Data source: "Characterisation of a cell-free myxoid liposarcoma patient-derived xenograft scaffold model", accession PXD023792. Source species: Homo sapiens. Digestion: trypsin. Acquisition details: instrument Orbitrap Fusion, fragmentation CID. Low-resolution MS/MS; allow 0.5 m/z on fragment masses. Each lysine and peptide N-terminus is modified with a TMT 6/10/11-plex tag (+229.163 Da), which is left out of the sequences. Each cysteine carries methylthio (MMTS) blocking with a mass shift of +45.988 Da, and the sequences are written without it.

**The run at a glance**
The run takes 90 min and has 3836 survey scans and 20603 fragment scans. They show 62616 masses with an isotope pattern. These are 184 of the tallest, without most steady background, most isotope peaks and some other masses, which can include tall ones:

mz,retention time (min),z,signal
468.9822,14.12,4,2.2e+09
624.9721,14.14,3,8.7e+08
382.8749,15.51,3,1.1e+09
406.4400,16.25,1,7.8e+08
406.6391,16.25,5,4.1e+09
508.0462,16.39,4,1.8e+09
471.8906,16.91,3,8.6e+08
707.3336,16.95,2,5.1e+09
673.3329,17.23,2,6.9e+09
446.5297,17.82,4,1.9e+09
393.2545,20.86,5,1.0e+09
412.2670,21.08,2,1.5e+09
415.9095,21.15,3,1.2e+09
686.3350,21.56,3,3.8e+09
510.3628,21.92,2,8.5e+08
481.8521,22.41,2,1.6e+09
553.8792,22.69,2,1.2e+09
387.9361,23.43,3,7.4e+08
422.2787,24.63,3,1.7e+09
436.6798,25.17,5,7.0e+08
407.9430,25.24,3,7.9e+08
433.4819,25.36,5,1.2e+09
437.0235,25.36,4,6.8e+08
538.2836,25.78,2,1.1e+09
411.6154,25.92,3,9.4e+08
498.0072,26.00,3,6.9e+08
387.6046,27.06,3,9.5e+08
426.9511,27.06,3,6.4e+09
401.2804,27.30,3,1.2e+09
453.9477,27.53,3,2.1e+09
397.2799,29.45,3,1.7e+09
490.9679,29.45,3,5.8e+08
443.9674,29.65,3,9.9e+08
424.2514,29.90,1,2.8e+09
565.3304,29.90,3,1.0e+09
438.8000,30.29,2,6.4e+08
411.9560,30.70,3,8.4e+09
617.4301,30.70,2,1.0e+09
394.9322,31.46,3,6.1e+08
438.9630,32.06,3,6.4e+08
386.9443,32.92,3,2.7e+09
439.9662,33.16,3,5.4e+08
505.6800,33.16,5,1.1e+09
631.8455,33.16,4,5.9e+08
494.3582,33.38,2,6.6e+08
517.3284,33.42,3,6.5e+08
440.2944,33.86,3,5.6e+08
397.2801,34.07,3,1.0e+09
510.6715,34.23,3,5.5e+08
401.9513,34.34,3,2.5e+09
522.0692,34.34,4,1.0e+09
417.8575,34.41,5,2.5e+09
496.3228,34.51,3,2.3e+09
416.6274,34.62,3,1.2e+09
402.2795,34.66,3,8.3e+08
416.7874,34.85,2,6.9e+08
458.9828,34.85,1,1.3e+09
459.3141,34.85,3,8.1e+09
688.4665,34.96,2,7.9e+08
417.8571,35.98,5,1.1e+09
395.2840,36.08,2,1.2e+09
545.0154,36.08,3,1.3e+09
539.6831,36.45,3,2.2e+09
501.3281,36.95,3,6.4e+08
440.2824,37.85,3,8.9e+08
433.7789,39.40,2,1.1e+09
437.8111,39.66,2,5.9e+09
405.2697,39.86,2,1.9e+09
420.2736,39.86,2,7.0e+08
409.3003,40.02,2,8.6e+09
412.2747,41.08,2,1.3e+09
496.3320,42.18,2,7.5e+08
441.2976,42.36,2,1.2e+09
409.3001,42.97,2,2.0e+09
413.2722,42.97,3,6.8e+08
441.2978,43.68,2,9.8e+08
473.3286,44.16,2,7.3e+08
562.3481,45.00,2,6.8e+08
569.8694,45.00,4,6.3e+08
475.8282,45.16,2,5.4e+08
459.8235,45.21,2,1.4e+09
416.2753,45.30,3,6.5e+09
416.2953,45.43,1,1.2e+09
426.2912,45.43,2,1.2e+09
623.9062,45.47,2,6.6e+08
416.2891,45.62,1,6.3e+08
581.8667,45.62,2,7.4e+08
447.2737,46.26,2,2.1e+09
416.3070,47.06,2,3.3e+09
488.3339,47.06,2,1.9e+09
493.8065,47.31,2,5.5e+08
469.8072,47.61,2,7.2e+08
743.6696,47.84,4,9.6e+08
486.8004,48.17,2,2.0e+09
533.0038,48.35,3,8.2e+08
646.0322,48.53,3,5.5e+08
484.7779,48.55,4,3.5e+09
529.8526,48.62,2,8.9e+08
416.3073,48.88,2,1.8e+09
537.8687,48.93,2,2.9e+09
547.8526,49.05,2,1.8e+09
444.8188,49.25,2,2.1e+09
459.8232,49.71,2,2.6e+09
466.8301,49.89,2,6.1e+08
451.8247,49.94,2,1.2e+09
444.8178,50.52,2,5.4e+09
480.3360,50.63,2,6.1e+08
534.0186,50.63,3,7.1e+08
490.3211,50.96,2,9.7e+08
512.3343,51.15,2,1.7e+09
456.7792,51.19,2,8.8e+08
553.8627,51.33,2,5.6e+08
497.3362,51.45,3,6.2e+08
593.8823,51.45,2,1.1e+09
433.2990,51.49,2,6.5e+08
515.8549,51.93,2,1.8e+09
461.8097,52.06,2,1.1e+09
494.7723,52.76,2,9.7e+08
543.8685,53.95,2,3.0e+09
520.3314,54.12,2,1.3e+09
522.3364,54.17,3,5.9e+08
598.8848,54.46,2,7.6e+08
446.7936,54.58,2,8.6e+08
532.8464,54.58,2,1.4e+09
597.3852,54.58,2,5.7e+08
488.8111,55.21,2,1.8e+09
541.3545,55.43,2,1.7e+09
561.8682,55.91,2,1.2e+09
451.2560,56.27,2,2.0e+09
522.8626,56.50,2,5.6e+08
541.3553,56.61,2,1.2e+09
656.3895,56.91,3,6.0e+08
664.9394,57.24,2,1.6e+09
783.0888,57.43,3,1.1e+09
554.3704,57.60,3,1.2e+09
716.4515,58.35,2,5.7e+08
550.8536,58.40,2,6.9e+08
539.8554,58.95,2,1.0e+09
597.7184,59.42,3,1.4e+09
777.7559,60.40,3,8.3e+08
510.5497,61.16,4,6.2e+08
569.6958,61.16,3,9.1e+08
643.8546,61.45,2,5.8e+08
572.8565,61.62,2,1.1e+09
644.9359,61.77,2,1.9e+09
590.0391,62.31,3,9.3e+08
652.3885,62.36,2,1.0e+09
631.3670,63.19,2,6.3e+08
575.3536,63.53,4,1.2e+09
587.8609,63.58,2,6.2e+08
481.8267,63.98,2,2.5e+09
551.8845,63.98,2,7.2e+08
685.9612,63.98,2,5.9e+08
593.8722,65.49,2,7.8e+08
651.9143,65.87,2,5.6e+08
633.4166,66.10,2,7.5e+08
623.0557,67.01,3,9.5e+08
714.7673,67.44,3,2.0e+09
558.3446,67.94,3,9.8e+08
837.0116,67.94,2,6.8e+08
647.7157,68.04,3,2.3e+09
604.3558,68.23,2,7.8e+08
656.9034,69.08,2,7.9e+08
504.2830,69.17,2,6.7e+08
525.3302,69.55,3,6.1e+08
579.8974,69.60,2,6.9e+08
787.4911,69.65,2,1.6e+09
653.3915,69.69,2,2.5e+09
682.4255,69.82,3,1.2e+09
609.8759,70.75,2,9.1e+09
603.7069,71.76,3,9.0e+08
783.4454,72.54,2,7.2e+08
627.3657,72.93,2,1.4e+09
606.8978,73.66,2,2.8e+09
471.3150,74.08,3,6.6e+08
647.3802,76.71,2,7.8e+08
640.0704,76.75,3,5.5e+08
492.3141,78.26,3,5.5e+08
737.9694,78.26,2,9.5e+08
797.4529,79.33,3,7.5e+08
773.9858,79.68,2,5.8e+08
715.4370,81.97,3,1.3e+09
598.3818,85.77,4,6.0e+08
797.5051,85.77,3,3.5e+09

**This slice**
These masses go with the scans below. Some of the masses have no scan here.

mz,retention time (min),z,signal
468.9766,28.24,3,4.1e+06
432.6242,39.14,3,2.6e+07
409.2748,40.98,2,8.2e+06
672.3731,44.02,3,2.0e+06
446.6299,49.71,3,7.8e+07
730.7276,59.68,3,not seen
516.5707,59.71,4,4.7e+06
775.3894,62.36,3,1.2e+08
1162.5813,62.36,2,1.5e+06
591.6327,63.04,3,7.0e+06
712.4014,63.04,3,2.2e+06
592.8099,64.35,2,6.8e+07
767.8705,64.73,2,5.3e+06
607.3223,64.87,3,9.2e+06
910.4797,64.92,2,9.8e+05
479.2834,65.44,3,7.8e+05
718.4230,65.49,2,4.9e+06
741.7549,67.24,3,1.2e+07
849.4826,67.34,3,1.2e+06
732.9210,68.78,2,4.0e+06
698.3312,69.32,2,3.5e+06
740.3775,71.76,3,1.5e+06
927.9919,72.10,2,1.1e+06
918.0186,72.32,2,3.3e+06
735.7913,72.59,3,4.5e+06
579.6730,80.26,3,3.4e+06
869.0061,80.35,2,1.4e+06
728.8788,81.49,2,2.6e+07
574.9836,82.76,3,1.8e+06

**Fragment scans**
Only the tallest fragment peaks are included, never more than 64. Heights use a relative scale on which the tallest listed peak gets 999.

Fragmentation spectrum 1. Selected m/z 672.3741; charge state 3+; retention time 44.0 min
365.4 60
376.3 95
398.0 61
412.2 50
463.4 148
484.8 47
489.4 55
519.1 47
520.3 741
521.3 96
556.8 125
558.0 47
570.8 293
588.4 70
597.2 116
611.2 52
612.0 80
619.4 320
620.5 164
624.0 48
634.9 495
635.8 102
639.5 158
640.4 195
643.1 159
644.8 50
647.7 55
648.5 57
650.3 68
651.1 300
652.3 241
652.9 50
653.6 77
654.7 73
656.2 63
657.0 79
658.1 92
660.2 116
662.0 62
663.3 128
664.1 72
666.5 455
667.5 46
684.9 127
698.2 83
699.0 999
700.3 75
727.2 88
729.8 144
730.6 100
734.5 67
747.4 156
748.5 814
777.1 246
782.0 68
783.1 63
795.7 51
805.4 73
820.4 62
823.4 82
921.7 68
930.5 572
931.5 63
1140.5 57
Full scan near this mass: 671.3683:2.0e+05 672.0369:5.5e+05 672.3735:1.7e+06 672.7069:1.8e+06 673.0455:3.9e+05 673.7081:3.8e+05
Fragment annotation: 376.3 y1; 463.4 y2; 520.3 y3; 619.4 y4; 747.4 y5; 597.2 y9²⁺; 640.4 y10²⁺; 823.4 b3; 489.4 b5²⁺; 1140.5 b6; 570.8 b6²⁺; 634.9 b7²⁺; 699.0 b8²⁺; 748.5 b9²⁺; 777.1 b10²⁺; 820.4 b11²⁺; 805.4 b3-H2O; 666.5 precursor-H2O³⁺; 521.3 y3 isotope; 620.5 y4 isotope
Candidate: KCSPGYQQVGSK
Confidence: secure

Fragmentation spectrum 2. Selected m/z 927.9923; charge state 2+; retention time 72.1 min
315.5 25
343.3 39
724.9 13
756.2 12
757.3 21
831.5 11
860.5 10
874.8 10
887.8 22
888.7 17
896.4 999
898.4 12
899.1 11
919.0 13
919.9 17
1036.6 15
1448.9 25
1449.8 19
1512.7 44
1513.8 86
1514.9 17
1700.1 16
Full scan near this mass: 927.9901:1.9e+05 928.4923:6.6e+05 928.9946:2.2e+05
Fragment annotation: 1512.7 y13; 757.3 y13²⁺; 343.3 b1; 315.5 a1
Candidate: LPSQYNFAM[+15.9949]NVLGR
Confidence: uncertain

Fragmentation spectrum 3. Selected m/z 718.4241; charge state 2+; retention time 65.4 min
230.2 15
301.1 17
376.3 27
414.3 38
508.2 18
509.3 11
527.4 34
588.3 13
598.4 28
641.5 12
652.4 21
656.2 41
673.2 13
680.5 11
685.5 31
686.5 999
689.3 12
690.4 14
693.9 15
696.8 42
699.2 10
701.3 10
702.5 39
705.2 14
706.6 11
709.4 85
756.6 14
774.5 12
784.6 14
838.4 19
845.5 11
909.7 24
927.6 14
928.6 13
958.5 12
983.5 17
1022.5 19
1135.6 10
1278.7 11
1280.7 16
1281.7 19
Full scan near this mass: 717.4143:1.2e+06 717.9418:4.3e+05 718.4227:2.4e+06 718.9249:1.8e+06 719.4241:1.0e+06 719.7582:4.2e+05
Fragment annotation: 376.3 y1; 652.4 y3; 414.3 b2; 527.4 b3; 598.4 b4; 709.4 precursor-H2O²⁺
Candidate: AIIAWM[+15.9949]EK
Confidence: probable

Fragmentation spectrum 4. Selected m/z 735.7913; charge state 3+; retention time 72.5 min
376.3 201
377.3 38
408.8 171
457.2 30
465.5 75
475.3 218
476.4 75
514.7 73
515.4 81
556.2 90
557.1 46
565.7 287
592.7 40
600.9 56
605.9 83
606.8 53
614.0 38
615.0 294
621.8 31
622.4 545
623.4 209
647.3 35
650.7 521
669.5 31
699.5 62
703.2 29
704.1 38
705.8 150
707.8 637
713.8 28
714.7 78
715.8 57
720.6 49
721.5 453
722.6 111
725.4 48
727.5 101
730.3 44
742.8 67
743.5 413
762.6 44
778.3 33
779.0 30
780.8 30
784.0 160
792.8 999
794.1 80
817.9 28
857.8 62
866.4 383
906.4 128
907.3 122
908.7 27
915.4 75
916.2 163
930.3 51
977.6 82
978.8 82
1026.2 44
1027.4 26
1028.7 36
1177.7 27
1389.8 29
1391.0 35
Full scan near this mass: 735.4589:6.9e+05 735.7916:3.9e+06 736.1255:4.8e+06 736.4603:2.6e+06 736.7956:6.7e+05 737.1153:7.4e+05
Fragment annotation: 376.3 y1; 475.3 y2; 622.4 y3; 721.5 y4; 977.6 y7; 1177.7 y9; 1389.8 y11; 408.8 b3²⁺; 1028.7 b5; 565.7 b6²⁺; 615.0 b7²⁺; 650.7 b8²⁺; 707.8 b9²⁺; 792.8 b11²⁺; 866.4 b12²⁺; 605.9 b7-H2O²⁺; 784.0 b11-NH3²⁺ or b11-H2O²⁺; 377.3 y1 isotope; 476.4 y2 isotope; 623.4 y3 isotope; 722.6 y4 isotope
Candidate: NKDIVTVANAVFVK
Confidence: secure

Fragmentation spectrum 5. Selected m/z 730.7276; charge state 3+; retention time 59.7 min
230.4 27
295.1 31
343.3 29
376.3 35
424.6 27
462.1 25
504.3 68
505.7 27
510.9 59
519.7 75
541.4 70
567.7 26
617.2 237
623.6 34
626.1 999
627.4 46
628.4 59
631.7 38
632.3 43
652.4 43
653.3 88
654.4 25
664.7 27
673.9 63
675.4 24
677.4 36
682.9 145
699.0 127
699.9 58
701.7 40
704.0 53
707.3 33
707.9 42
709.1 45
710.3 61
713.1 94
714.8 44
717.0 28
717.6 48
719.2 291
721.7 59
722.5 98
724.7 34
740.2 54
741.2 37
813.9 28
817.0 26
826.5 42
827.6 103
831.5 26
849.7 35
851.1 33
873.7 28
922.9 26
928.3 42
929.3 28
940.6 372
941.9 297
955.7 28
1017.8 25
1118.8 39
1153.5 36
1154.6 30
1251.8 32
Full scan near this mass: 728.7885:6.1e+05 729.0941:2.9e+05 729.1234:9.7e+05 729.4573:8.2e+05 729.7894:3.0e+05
Fragment annotation: 376.3 y1; 504.3 y2; 653.3 y3; 827.6 y5; 1153.5 y9; 626.1 y10²⁺; 682.9 y11²⁺; 541.4 b3; 628.4 b4; 826.5 b6; 940.6 b7; 722.5 y4-H2O; 617.2 y10-NH3²⁺ or y10-H2O²⁺; 654.4 y3 isotope; 1154.6 y9 isotope
Candidate: VLVSPTNPPGATSSCQK
Confidence: secure

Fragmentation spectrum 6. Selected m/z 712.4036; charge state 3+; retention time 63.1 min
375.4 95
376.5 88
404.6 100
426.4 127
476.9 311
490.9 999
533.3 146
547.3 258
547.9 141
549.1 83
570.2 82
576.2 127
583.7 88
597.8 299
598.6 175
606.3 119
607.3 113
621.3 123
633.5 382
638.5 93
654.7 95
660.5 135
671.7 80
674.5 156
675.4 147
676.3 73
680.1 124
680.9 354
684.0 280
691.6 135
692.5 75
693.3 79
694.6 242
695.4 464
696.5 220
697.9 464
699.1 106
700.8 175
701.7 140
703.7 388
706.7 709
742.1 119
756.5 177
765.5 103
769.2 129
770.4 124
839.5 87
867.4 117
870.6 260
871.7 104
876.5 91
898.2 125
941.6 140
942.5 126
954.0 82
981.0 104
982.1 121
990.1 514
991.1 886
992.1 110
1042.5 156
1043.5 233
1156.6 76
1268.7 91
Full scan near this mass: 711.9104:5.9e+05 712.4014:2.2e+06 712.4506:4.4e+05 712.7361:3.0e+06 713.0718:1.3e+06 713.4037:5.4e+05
Fragment annotation: 606.3 y5; 769.2 y6; 870.6 y7; 941.6 y8; 1042.5 y9; 693.3 y12²⁺; 426.4 b3²⁺; 490.9 b4²⁺; 547.3 b5²⁺; 633.5 b7²⁺; 684.0 b8²⁺; 765.5 b9²⁺; 981.0 b13²⁺; 706.7 precursor-H2O³⁺; 871.7 y7 isotope
Candidate: KYTEITATYFQGVR
Confidence: secure

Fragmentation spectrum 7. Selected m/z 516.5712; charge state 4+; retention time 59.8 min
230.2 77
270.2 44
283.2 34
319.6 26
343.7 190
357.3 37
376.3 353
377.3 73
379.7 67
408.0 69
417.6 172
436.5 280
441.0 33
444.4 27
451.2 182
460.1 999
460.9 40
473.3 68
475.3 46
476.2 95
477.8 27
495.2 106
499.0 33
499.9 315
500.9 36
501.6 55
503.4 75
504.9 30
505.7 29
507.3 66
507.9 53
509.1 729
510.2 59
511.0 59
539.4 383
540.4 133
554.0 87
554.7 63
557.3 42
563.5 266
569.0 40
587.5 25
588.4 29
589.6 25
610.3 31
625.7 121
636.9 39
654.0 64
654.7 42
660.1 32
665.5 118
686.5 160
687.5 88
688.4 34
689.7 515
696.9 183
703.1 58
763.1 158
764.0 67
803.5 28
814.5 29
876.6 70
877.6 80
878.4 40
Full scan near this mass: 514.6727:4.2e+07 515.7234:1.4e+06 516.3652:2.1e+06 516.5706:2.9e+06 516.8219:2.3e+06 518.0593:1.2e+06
Fragment annotation: 376.3 y1; 539.4 y2; 686.5 y3; 343.7 y3²⁺; 814.5 y5; 476.2 b4²⁺; 625.7 b7²⁺; 654.0 b8²⁺; 436.5 b8³⁺; 689.7 b9²⁺; 460.1 b9³⁺; 763.1 b10²⁺; 509.1 b10³⁺; 563.5 b11³⁺; 417.6 b7³⁺ or y9³⁺; 377.3 y1 isotope; 540.4 y2 isotope; 687.5 y3 isotope
Candidate: ILKHEGLGAFYK
Confidence: secure

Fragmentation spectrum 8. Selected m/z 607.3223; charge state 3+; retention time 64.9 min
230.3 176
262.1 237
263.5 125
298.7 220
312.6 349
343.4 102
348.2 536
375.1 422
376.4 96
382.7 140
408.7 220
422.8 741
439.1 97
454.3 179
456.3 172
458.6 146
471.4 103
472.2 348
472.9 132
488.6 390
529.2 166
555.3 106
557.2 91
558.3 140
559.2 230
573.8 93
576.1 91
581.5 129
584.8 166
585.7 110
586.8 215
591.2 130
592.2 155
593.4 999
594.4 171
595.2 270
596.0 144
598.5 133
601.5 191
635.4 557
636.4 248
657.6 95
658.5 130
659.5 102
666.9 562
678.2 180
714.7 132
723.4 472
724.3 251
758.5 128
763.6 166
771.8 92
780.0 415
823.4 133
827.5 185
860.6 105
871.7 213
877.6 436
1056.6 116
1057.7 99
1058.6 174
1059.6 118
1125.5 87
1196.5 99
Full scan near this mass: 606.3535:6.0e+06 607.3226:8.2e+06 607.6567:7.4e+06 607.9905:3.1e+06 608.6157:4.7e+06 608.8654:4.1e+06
Fragment annotation: 262.1 y2; 375.1 y3; 635.4 y5; 763.6 y6; 877.6 y7; 1125.5 y9; 1196.5 y10; 454.3 b2; 263.5 b3²⁺; 312.6 b4²⁺; 348.2 b5²⁺; 422.8 b6²⁺; 472.2 b7²⁺; 529.2 b8²⁺; 593.4 b9²⁺; 666.9 b10²⁺; 723.4 b11²⁺; 780.0 b12²⁺; 823.4 b13²⁺; 471.4 y4-NH3; 488.6 y8²⁺ or y4; 601.5 precursor-H2O³⁺; 636.4 y5 isotope
Candidate: SHAVACVNQFIISR
Confidence: secure

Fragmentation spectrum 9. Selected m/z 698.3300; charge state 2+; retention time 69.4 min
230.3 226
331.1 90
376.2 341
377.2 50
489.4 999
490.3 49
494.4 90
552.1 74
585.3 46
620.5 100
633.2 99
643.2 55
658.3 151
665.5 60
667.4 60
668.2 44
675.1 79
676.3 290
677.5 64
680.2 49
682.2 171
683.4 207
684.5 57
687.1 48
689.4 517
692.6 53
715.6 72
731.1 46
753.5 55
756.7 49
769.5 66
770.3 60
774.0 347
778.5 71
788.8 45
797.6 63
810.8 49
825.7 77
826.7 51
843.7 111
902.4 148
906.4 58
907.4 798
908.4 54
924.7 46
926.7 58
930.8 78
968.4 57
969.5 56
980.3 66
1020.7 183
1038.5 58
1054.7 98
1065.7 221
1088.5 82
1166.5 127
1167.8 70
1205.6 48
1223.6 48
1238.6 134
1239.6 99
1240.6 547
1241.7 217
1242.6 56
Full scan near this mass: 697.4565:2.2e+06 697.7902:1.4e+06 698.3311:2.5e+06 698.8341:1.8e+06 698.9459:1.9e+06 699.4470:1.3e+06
Fragment annotation: 376.2 y1; 489.4 y2; 753.5 y4; 902.4 y5; 1065.7 y6; 331.1 b1; 494.4 b2; 643.2 b3; 907.4 b5; 689.4 precursor-H2O²⁺; 490.3 y2 isotope; 908.4 b5 isotope
Candidate: TYCCDLK
Confidence: probable

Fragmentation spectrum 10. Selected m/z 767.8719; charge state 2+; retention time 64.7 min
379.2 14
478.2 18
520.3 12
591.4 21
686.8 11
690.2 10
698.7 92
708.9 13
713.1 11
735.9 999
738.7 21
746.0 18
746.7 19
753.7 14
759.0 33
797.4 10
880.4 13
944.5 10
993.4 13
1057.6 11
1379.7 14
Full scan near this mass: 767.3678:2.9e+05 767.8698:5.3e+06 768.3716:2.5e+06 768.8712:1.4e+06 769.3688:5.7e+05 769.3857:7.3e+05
Fragment annotation: 591.4 b3; 738.7 b4; 759.0 precursor-H2O²⁺
Candidate: CVIM[+15.9949]CQGSK
Confidence: probable

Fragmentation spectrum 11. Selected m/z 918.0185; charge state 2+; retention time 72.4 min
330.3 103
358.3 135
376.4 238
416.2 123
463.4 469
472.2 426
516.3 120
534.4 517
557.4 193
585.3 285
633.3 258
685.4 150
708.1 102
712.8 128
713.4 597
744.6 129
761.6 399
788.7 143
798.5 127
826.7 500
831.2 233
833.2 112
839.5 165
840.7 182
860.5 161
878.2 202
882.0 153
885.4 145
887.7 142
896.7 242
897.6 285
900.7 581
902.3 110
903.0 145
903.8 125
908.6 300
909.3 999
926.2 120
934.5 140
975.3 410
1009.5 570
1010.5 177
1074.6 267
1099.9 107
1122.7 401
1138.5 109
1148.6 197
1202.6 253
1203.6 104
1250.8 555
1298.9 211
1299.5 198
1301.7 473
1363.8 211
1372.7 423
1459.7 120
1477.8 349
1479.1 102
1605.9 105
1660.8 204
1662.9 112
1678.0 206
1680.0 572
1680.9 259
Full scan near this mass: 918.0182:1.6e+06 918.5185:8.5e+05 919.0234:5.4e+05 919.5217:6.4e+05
Fragment annotation: 376.4 y1; 463.4 y2; 534.4 y3; 633.3 y4; 761.6 y5; 860.5 y6; 1009.5 y7; 1122.7 y8; 1250.8 y9; 1363.8 y10; 1477.8 y11; 358.3 b1; 472.2 b2; 585.3 b3; 713.4 b4; 826.7 b5; 975.3 b6; 1074.6 b7; 1202.6 b8; 1301.7 b9; 1372.7 b10; 1459.7 b11; 516.3 y3-H2O; 330.3 a1; 557.4 a3; 685.4 a4; 798.5 a5; 909.3 precursor-H2O²⁺; 1010.5 y7 isotope; 1203.6 b8 isotope
Candidate: QNLQICVQVASK
Confidence: favoured
Other contenders: QNLQLCVQVASK (outside chance)
The sequence fits with Ile and with Leu.

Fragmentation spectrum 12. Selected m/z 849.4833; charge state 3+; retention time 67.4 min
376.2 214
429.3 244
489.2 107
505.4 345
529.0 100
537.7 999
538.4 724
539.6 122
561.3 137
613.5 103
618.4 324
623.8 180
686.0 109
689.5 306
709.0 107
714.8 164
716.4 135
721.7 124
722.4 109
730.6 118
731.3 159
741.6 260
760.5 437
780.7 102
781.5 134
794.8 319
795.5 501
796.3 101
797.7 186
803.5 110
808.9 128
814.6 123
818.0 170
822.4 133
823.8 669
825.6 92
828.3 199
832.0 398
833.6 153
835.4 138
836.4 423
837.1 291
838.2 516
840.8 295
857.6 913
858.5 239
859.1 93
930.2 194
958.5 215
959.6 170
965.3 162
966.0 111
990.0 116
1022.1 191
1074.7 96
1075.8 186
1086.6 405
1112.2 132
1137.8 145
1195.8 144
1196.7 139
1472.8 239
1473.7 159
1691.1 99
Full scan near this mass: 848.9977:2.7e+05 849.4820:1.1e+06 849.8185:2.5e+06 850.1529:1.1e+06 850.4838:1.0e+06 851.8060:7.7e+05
Fragment annotation: 376.2 y1; 505.4 y2; 618.4 y3; 689.5 y4; 760.5 y5; 857.6 y6; 429.3 y6²⁺; 958.5 y7; 1086.6 y9; 1472.8 y13; 838.2 y15²⁺; 1074.7 b7; 537.7 b7²⁺; 731.3 b11²⁺; 965.3 b17²⁺; 836.4 b14-H2O²⁺; 794.8 y14²⁺ or b13²⁺; 858.5 y6 isotope; 1473.7 y13 isotope
Candidate: RLLLFSDGNSQGATPAAIEK
Confidence: secure

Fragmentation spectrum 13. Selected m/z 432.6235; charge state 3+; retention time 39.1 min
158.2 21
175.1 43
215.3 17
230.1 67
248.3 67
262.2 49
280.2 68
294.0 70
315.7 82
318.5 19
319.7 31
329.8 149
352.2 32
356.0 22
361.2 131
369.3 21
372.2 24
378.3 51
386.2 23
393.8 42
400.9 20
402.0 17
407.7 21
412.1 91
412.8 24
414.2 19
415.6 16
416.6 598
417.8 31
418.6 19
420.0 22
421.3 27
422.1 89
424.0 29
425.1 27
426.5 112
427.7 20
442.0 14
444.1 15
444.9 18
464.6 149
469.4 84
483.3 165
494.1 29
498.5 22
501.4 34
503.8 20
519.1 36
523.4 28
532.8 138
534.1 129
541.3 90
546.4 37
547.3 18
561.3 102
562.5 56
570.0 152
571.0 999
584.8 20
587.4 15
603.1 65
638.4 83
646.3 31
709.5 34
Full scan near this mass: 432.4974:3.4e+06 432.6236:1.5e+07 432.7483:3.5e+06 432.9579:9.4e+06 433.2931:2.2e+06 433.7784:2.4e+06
Fragment annotation: 175.1 y1; 541.3 y5; 638.4 y6; 319.7 y6²⁺; 709.5 y7; 329.8 b2²⁺; 483.3 b5²⁺; 532.8 b6²⁺; 561.3 b7²⁺
Candidate: KAPPLVGR
Confidence: secure

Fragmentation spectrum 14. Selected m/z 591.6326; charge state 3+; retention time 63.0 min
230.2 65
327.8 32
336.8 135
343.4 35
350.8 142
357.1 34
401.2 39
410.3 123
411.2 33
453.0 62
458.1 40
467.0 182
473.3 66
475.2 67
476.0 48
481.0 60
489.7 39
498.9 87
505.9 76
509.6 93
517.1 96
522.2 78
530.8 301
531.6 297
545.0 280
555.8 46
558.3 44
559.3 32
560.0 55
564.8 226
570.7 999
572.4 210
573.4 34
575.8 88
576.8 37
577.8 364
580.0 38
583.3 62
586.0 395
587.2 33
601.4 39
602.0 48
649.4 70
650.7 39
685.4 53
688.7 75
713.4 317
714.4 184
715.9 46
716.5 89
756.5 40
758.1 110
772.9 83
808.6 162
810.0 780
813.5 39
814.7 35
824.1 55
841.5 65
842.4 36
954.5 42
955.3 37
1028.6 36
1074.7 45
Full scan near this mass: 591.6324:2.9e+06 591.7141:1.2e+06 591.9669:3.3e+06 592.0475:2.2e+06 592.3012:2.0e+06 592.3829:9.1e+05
Fragment annotation: 713.4 y5; 841.5 y6; 954.5 y7; 602.0 y9²⁺; 336.8 b4²⁺; 410.3 b5²⁺; 467.0 b6²⁺; 530.8 b7²⁺; 570.7 b8-H2O²⁺ or b8-NH3²⁺; 586.0 precursor-H2O³⁺; 714.4 y5 isotope; 842.4 y6 isotope
Candidate: FGHTM[+15.9949]LQPFM[+15.9949]FR
Confidence: probable

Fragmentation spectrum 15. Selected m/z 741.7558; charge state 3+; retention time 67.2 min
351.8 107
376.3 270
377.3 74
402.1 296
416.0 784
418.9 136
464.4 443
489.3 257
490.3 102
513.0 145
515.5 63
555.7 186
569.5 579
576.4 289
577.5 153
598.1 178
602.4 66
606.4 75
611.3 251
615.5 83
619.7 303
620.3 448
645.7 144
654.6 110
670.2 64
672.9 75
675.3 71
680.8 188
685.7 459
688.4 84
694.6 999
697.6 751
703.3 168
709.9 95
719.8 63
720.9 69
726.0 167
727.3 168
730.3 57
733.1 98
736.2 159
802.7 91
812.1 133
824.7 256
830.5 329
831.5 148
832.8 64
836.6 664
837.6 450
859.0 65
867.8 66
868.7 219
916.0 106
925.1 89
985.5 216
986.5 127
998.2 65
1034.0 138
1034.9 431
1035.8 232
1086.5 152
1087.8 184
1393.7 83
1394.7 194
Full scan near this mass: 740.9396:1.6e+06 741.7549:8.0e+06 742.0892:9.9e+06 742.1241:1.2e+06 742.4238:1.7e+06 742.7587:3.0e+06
Fragment annotation: 376.3 y1; 489.3 y2; 576.4 y3; 836.6 y5; 418.9 y5²⁺; 985.5 y6; 1086.5 y7; 1393.7 y10; 697.6 y10²⁺; 830.5 b3; 416.0 b3²⁺; 464.4 b4²⁺; 513.0 b5²⁺; 569.5 b6²⁺; 620.3 b7²⁺; 694.6 b8²⁺; 824.7 b10²⁺; 867.8 b11²⁺; 688.4 y10-H2O²⁺; 859.0 b11-H2O²⁺; 377.3 y1 isotope; 490.3 y2 isotope; 831.5 b3 isotope; 837.6 y5 isotope; 986.5 y6 isotope
Candidate: KNEPPLTCPYSLK
Confidence: secure

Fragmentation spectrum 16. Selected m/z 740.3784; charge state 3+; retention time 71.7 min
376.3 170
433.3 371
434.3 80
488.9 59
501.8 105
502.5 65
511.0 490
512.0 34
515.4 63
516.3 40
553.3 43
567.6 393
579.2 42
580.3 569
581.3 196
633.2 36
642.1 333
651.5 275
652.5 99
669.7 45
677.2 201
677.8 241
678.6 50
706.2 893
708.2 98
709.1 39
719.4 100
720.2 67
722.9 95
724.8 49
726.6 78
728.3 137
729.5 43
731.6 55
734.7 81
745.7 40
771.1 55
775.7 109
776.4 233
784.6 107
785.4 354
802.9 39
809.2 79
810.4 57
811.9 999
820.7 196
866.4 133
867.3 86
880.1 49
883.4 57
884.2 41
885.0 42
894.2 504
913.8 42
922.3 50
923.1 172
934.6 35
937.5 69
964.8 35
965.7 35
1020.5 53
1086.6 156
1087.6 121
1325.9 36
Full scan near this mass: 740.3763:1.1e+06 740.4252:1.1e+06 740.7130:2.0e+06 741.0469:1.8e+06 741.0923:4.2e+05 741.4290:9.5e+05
Fragment annotation: 376.3 y1; 433.3 y2; 580.3 y3; 651.5 y4; 866.4 y7; 937.5 y8; 1086.6 y9; 719.4 y12²⁺; 883.4 b5; 1020.5 b6; 511.0 b6²⁺; 567.6 b7²⁺; 642.1 b8²⁺; 677.8 b9²⁺; 706.2 b10²⁺; 820.7 b13²⁺; 894.2 b14²⁺; 811.9 b13-H2O²⁺ or b13-NH3²⁺; 734.7 precursor-H2O³⁺; 434.3 y2 isotope; 581.3 y3 isotope; 652.5 y4 isotope; 867.3 y7 isotope; 884.2 b5 isotope; 1087.6 y9 isotope
Candidate: QFNYTHICAGASAFGK
Confidence: secure

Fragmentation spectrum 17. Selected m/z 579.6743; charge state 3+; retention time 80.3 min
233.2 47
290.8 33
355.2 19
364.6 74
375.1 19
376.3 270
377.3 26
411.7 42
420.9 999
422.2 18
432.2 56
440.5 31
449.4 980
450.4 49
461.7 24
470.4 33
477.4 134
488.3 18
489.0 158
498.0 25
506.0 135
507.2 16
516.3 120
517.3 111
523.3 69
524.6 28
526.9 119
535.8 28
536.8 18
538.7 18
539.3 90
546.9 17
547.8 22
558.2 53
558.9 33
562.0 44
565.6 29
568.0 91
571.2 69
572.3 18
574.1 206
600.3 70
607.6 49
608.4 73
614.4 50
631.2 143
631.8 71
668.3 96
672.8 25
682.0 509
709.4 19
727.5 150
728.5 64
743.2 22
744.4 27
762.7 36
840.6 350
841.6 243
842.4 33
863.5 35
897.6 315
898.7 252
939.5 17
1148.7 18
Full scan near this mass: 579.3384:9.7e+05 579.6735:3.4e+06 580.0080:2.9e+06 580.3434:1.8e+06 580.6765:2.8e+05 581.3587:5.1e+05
Fragment annotation: 376.3 y1; 523.3 y2; 290.8 y3²⁺; 506.0 y7²⁺; 614.4 b4; 727.5 b5; 420.9 b6²⁺; 498.0 b8²⁺; 489.0 b8-H2O²⁺; 449.4 y6²⁺ or b7²⁺; 840.6 y5 or b6; 897.6 b7 or y6; 574.1 precursor-H2O³⁺; 377.3 y1 isotope; 728.5 b5 isotope
Candidate: ALAELLGPYGM[+15.9949]K
Confidence: secure

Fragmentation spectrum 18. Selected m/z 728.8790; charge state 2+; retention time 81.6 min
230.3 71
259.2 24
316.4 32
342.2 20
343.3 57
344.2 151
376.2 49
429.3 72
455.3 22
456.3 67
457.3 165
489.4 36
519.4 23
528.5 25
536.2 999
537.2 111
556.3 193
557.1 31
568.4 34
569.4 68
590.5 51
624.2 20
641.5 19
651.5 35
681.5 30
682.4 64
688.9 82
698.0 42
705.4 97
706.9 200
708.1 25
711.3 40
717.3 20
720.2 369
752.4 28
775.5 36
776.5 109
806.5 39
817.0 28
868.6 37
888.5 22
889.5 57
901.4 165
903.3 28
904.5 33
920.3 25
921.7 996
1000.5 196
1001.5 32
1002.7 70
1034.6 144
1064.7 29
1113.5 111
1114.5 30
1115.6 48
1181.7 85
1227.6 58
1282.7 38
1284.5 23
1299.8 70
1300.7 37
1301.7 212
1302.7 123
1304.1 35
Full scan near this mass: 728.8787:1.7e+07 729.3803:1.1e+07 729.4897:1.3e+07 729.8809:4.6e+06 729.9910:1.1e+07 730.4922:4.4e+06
Fragment annotation: 536.2 y4; 651.5 y5; 752.4 y6; 901.4 y7; 1000.5 y8; 1113.5 y9; 344.2 b1; 457.3 b2; 556.3 b3; 705.4 b4; 806.5 b5; 921.7 b6; 1034.6 b7; 1181.7 b8; 1282.7 b9; 259.2 y2-NH3; 519.4 y4-NH3; 904.5 b6-NH3; 316.4 a1; 429.3 a2; 528.5 a3; 720.2 precursor-H2O²⁺; 537.2 y4 isotope; 557.1 b3 isotope; 1001.5 y8 isotope; 1114.5 y9 isotope
Candidate: NLVCTDLFTR
Confidence: secure

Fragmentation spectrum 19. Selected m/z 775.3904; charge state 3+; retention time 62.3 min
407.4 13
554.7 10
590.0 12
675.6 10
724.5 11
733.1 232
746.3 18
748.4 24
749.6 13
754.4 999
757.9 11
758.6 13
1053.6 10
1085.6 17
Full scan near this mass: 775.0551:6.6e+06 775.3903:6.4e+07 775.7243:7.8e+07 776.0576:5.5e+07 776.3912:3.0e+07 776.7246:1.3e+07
Fragment annotation: none made
Candidate: KLLM[+15.9949]M[+15.9949]AGIDDCYTSAR
Confidence: probable

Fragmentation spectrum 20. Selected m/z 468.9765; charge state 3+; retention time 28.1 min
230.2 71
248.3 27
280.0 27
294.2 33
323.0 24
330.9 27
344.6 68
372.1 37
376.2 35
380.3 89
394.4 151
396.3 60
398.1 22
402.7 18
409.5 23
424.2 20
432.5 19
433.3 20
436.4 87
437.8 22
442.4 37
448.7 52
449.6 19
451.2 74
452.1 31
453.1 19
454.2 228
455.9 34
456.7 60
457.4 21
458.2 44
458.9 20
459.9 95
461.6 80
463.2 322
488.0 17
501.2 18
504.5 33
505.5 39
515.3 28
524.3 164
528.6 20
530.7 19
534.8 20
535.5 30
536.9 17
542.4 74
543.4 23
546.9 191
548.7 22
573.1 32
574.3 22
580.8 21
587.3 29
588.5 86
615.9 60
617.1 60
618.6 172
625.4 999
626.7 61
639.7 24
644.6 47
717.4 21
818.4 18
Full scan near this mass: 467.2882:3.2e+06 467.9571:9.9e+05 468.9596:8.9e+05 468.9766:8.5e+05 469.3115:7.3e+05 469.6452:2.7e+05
Fragment annotation: 376.2 y1; 504.5 y2; 618.6 y4; 587.3 b1; 394.4 b3²⁺; 463.2 precursor-H2O³⁺
Candidate: KLSGGQK
Confidence: probable

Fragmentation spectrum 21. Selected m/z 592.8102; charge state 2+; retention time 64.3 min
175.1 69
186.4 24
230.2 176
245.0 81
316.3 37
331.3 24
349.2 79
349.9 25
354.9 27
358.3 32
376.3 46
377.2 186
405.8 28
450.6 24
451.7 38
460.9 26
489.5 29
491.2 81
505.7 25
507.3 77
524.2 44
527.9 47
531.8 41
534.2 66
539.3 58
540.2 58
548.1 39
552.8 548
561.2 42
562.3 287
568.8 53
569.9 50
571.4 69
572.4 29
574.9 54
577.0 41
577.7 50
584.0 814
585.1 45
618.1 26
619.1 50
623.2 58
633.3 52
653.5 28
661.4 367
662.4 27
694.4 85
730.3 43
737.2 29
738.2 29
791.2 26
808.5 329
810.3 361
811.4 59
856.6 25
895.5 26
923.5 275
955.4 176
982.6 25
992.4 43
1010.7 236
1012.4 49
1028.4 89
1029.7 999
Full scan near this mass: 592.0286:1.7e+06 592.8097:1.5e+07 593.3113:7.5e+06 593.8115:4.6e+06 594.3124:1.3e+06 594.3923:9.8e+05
Fragment annotation: 175.1 y1; 524.2 y4; 694.4 y6; 808.5 y7; 377.2 b1; 491.2 b2; 562.3 b3; 661.4 b4; 810.3 b5; 923.5 b6; 1010.7 b7; 245.0 y2-NH3; 358.3 y3-NH3; 992.4 b7-H2O; 349.2 a1; 584.0 precursor-H2O²⁺; 662.4 b4 isotope; 811.4 b5 isotope
Candidate: FNAVCLSR
Confidence: secure

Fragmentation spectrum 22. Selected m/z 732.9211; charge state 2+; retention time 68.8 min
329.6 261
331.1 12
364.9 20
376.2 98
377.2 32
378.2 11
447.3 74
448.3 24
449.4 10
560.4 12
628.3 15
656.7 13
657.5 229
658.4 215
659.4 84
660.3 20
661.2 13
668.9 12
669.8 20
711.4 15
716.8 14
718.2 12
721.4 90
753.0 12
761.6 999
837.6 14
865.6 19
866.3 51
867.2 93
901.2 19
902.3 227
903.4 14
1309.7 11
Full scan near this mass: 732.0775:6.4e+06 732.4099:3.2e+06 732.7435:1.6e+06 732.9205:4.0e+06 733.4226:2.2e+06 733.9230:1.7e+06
Fragment annotation: 376.2 y1; 447.3 y2; 377.2 y1 isotope; 448.3 y2 isotope
Candidate: IVADQLCAK
Confidence: probable

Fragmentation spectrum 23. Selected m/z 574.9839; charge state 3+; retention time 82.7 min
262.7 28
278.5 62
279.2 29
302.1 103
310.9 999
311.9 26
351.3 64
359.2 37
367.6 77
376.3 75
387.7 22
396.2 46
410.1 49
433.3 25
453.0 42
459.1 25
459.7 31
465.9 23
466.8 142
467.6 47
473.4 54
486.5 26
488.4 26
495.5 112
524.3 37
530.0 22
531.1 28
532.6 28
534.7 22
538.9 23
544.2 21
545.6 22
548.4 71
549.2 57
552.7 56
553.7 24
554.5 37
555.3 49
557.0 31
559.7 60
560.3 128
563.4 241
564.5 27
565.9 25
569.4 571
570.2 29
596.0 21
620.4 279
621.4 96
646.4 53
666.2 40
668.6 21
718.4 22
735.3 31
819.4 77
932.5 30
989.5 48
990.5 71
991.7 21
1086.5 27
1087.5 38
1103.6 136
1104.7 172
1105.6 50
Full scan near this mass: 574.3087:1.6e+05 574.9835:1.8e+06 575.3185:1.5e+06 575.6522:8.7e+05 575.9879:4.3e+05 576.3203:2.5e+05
Fragment annotation: 376.3 y1; 620.4 y3; 310.9 y3²⁺; 396.2 y5²⁺; 555.3 b3; 819.4 b5; 932.5 b6; 466.8 b6²⁺; 989.5 b7; 495.5 b7²⁺; 1103.6 b8; 569.4 precursor-H2O³⁺; 621.4 y3 isotope
Candidate: LLVCDLGNPM[+15.9949]K
Confidence: uncertain
Other contenders: VVLCELGNPM[+15.9949]K (uncertain)
The fragments do not clearly separate these candidates.

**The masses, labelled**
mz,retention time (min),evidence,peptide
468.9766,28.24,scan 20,KLSGGQK
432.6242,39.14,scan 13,KAPPLVGR
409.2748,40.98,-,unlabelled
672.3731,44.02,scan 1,KCSPGYQQVGSK
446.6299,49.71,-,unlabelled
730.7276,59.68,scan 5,VLVSPTNPPGATSSCQK
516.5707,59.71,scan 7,ILKHEGLGAFYK
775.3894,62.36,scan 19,KLLM[+15.9949]M[+15.9949]AGIDDCYTSAR
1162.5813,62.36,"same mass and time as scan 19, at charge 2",KLLM[+15.9949]M[+15.9949]AGIDDCYTSAR
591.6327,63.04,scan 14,FGHTM[+15.9949]LQPFM[+15.9949]FR
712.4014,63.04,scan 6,KYTEITATYFQGVR
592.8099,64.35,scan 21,FNAVCLSR
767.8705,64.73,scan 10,CVIM[+15.9949]CQGSK
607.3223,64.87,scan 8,SHAVACVNQFIISR
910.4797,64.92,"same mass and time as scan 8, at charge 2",SHAVACVNQFIISR
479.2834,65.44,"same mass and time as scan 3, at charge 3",AIIAWM[+15.9949]EK
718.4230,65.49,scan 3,AIIAWM[+15.9949]EK
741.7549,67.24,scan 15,KNEPPLTCPYSLK
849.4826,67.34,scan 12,RLLLFSDGNSQGATPAAIEK
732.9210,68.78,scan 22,IVADQLCAK
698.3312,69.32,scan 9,TYCCDLK
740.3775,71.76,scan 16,QFNYTHICAGASAFGK
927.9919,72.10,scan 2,LPSQYNFAM[+15.9949]NVLGR (uncertain)
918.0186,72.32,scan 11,QNLQICVQVASK (I or L uncertain)
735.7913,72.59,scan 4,NKDIVTVANAVFVK
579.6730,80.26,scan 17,ALAELLGPYGM[+15.9949]K
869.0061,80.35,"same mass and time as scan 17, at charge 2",ALAELLGPYGM[+15.9949]K
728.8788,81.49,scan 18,NLVCTDLFTR
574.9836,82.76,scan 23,LLVCDLGNPM[+15.9949]K (uncertain)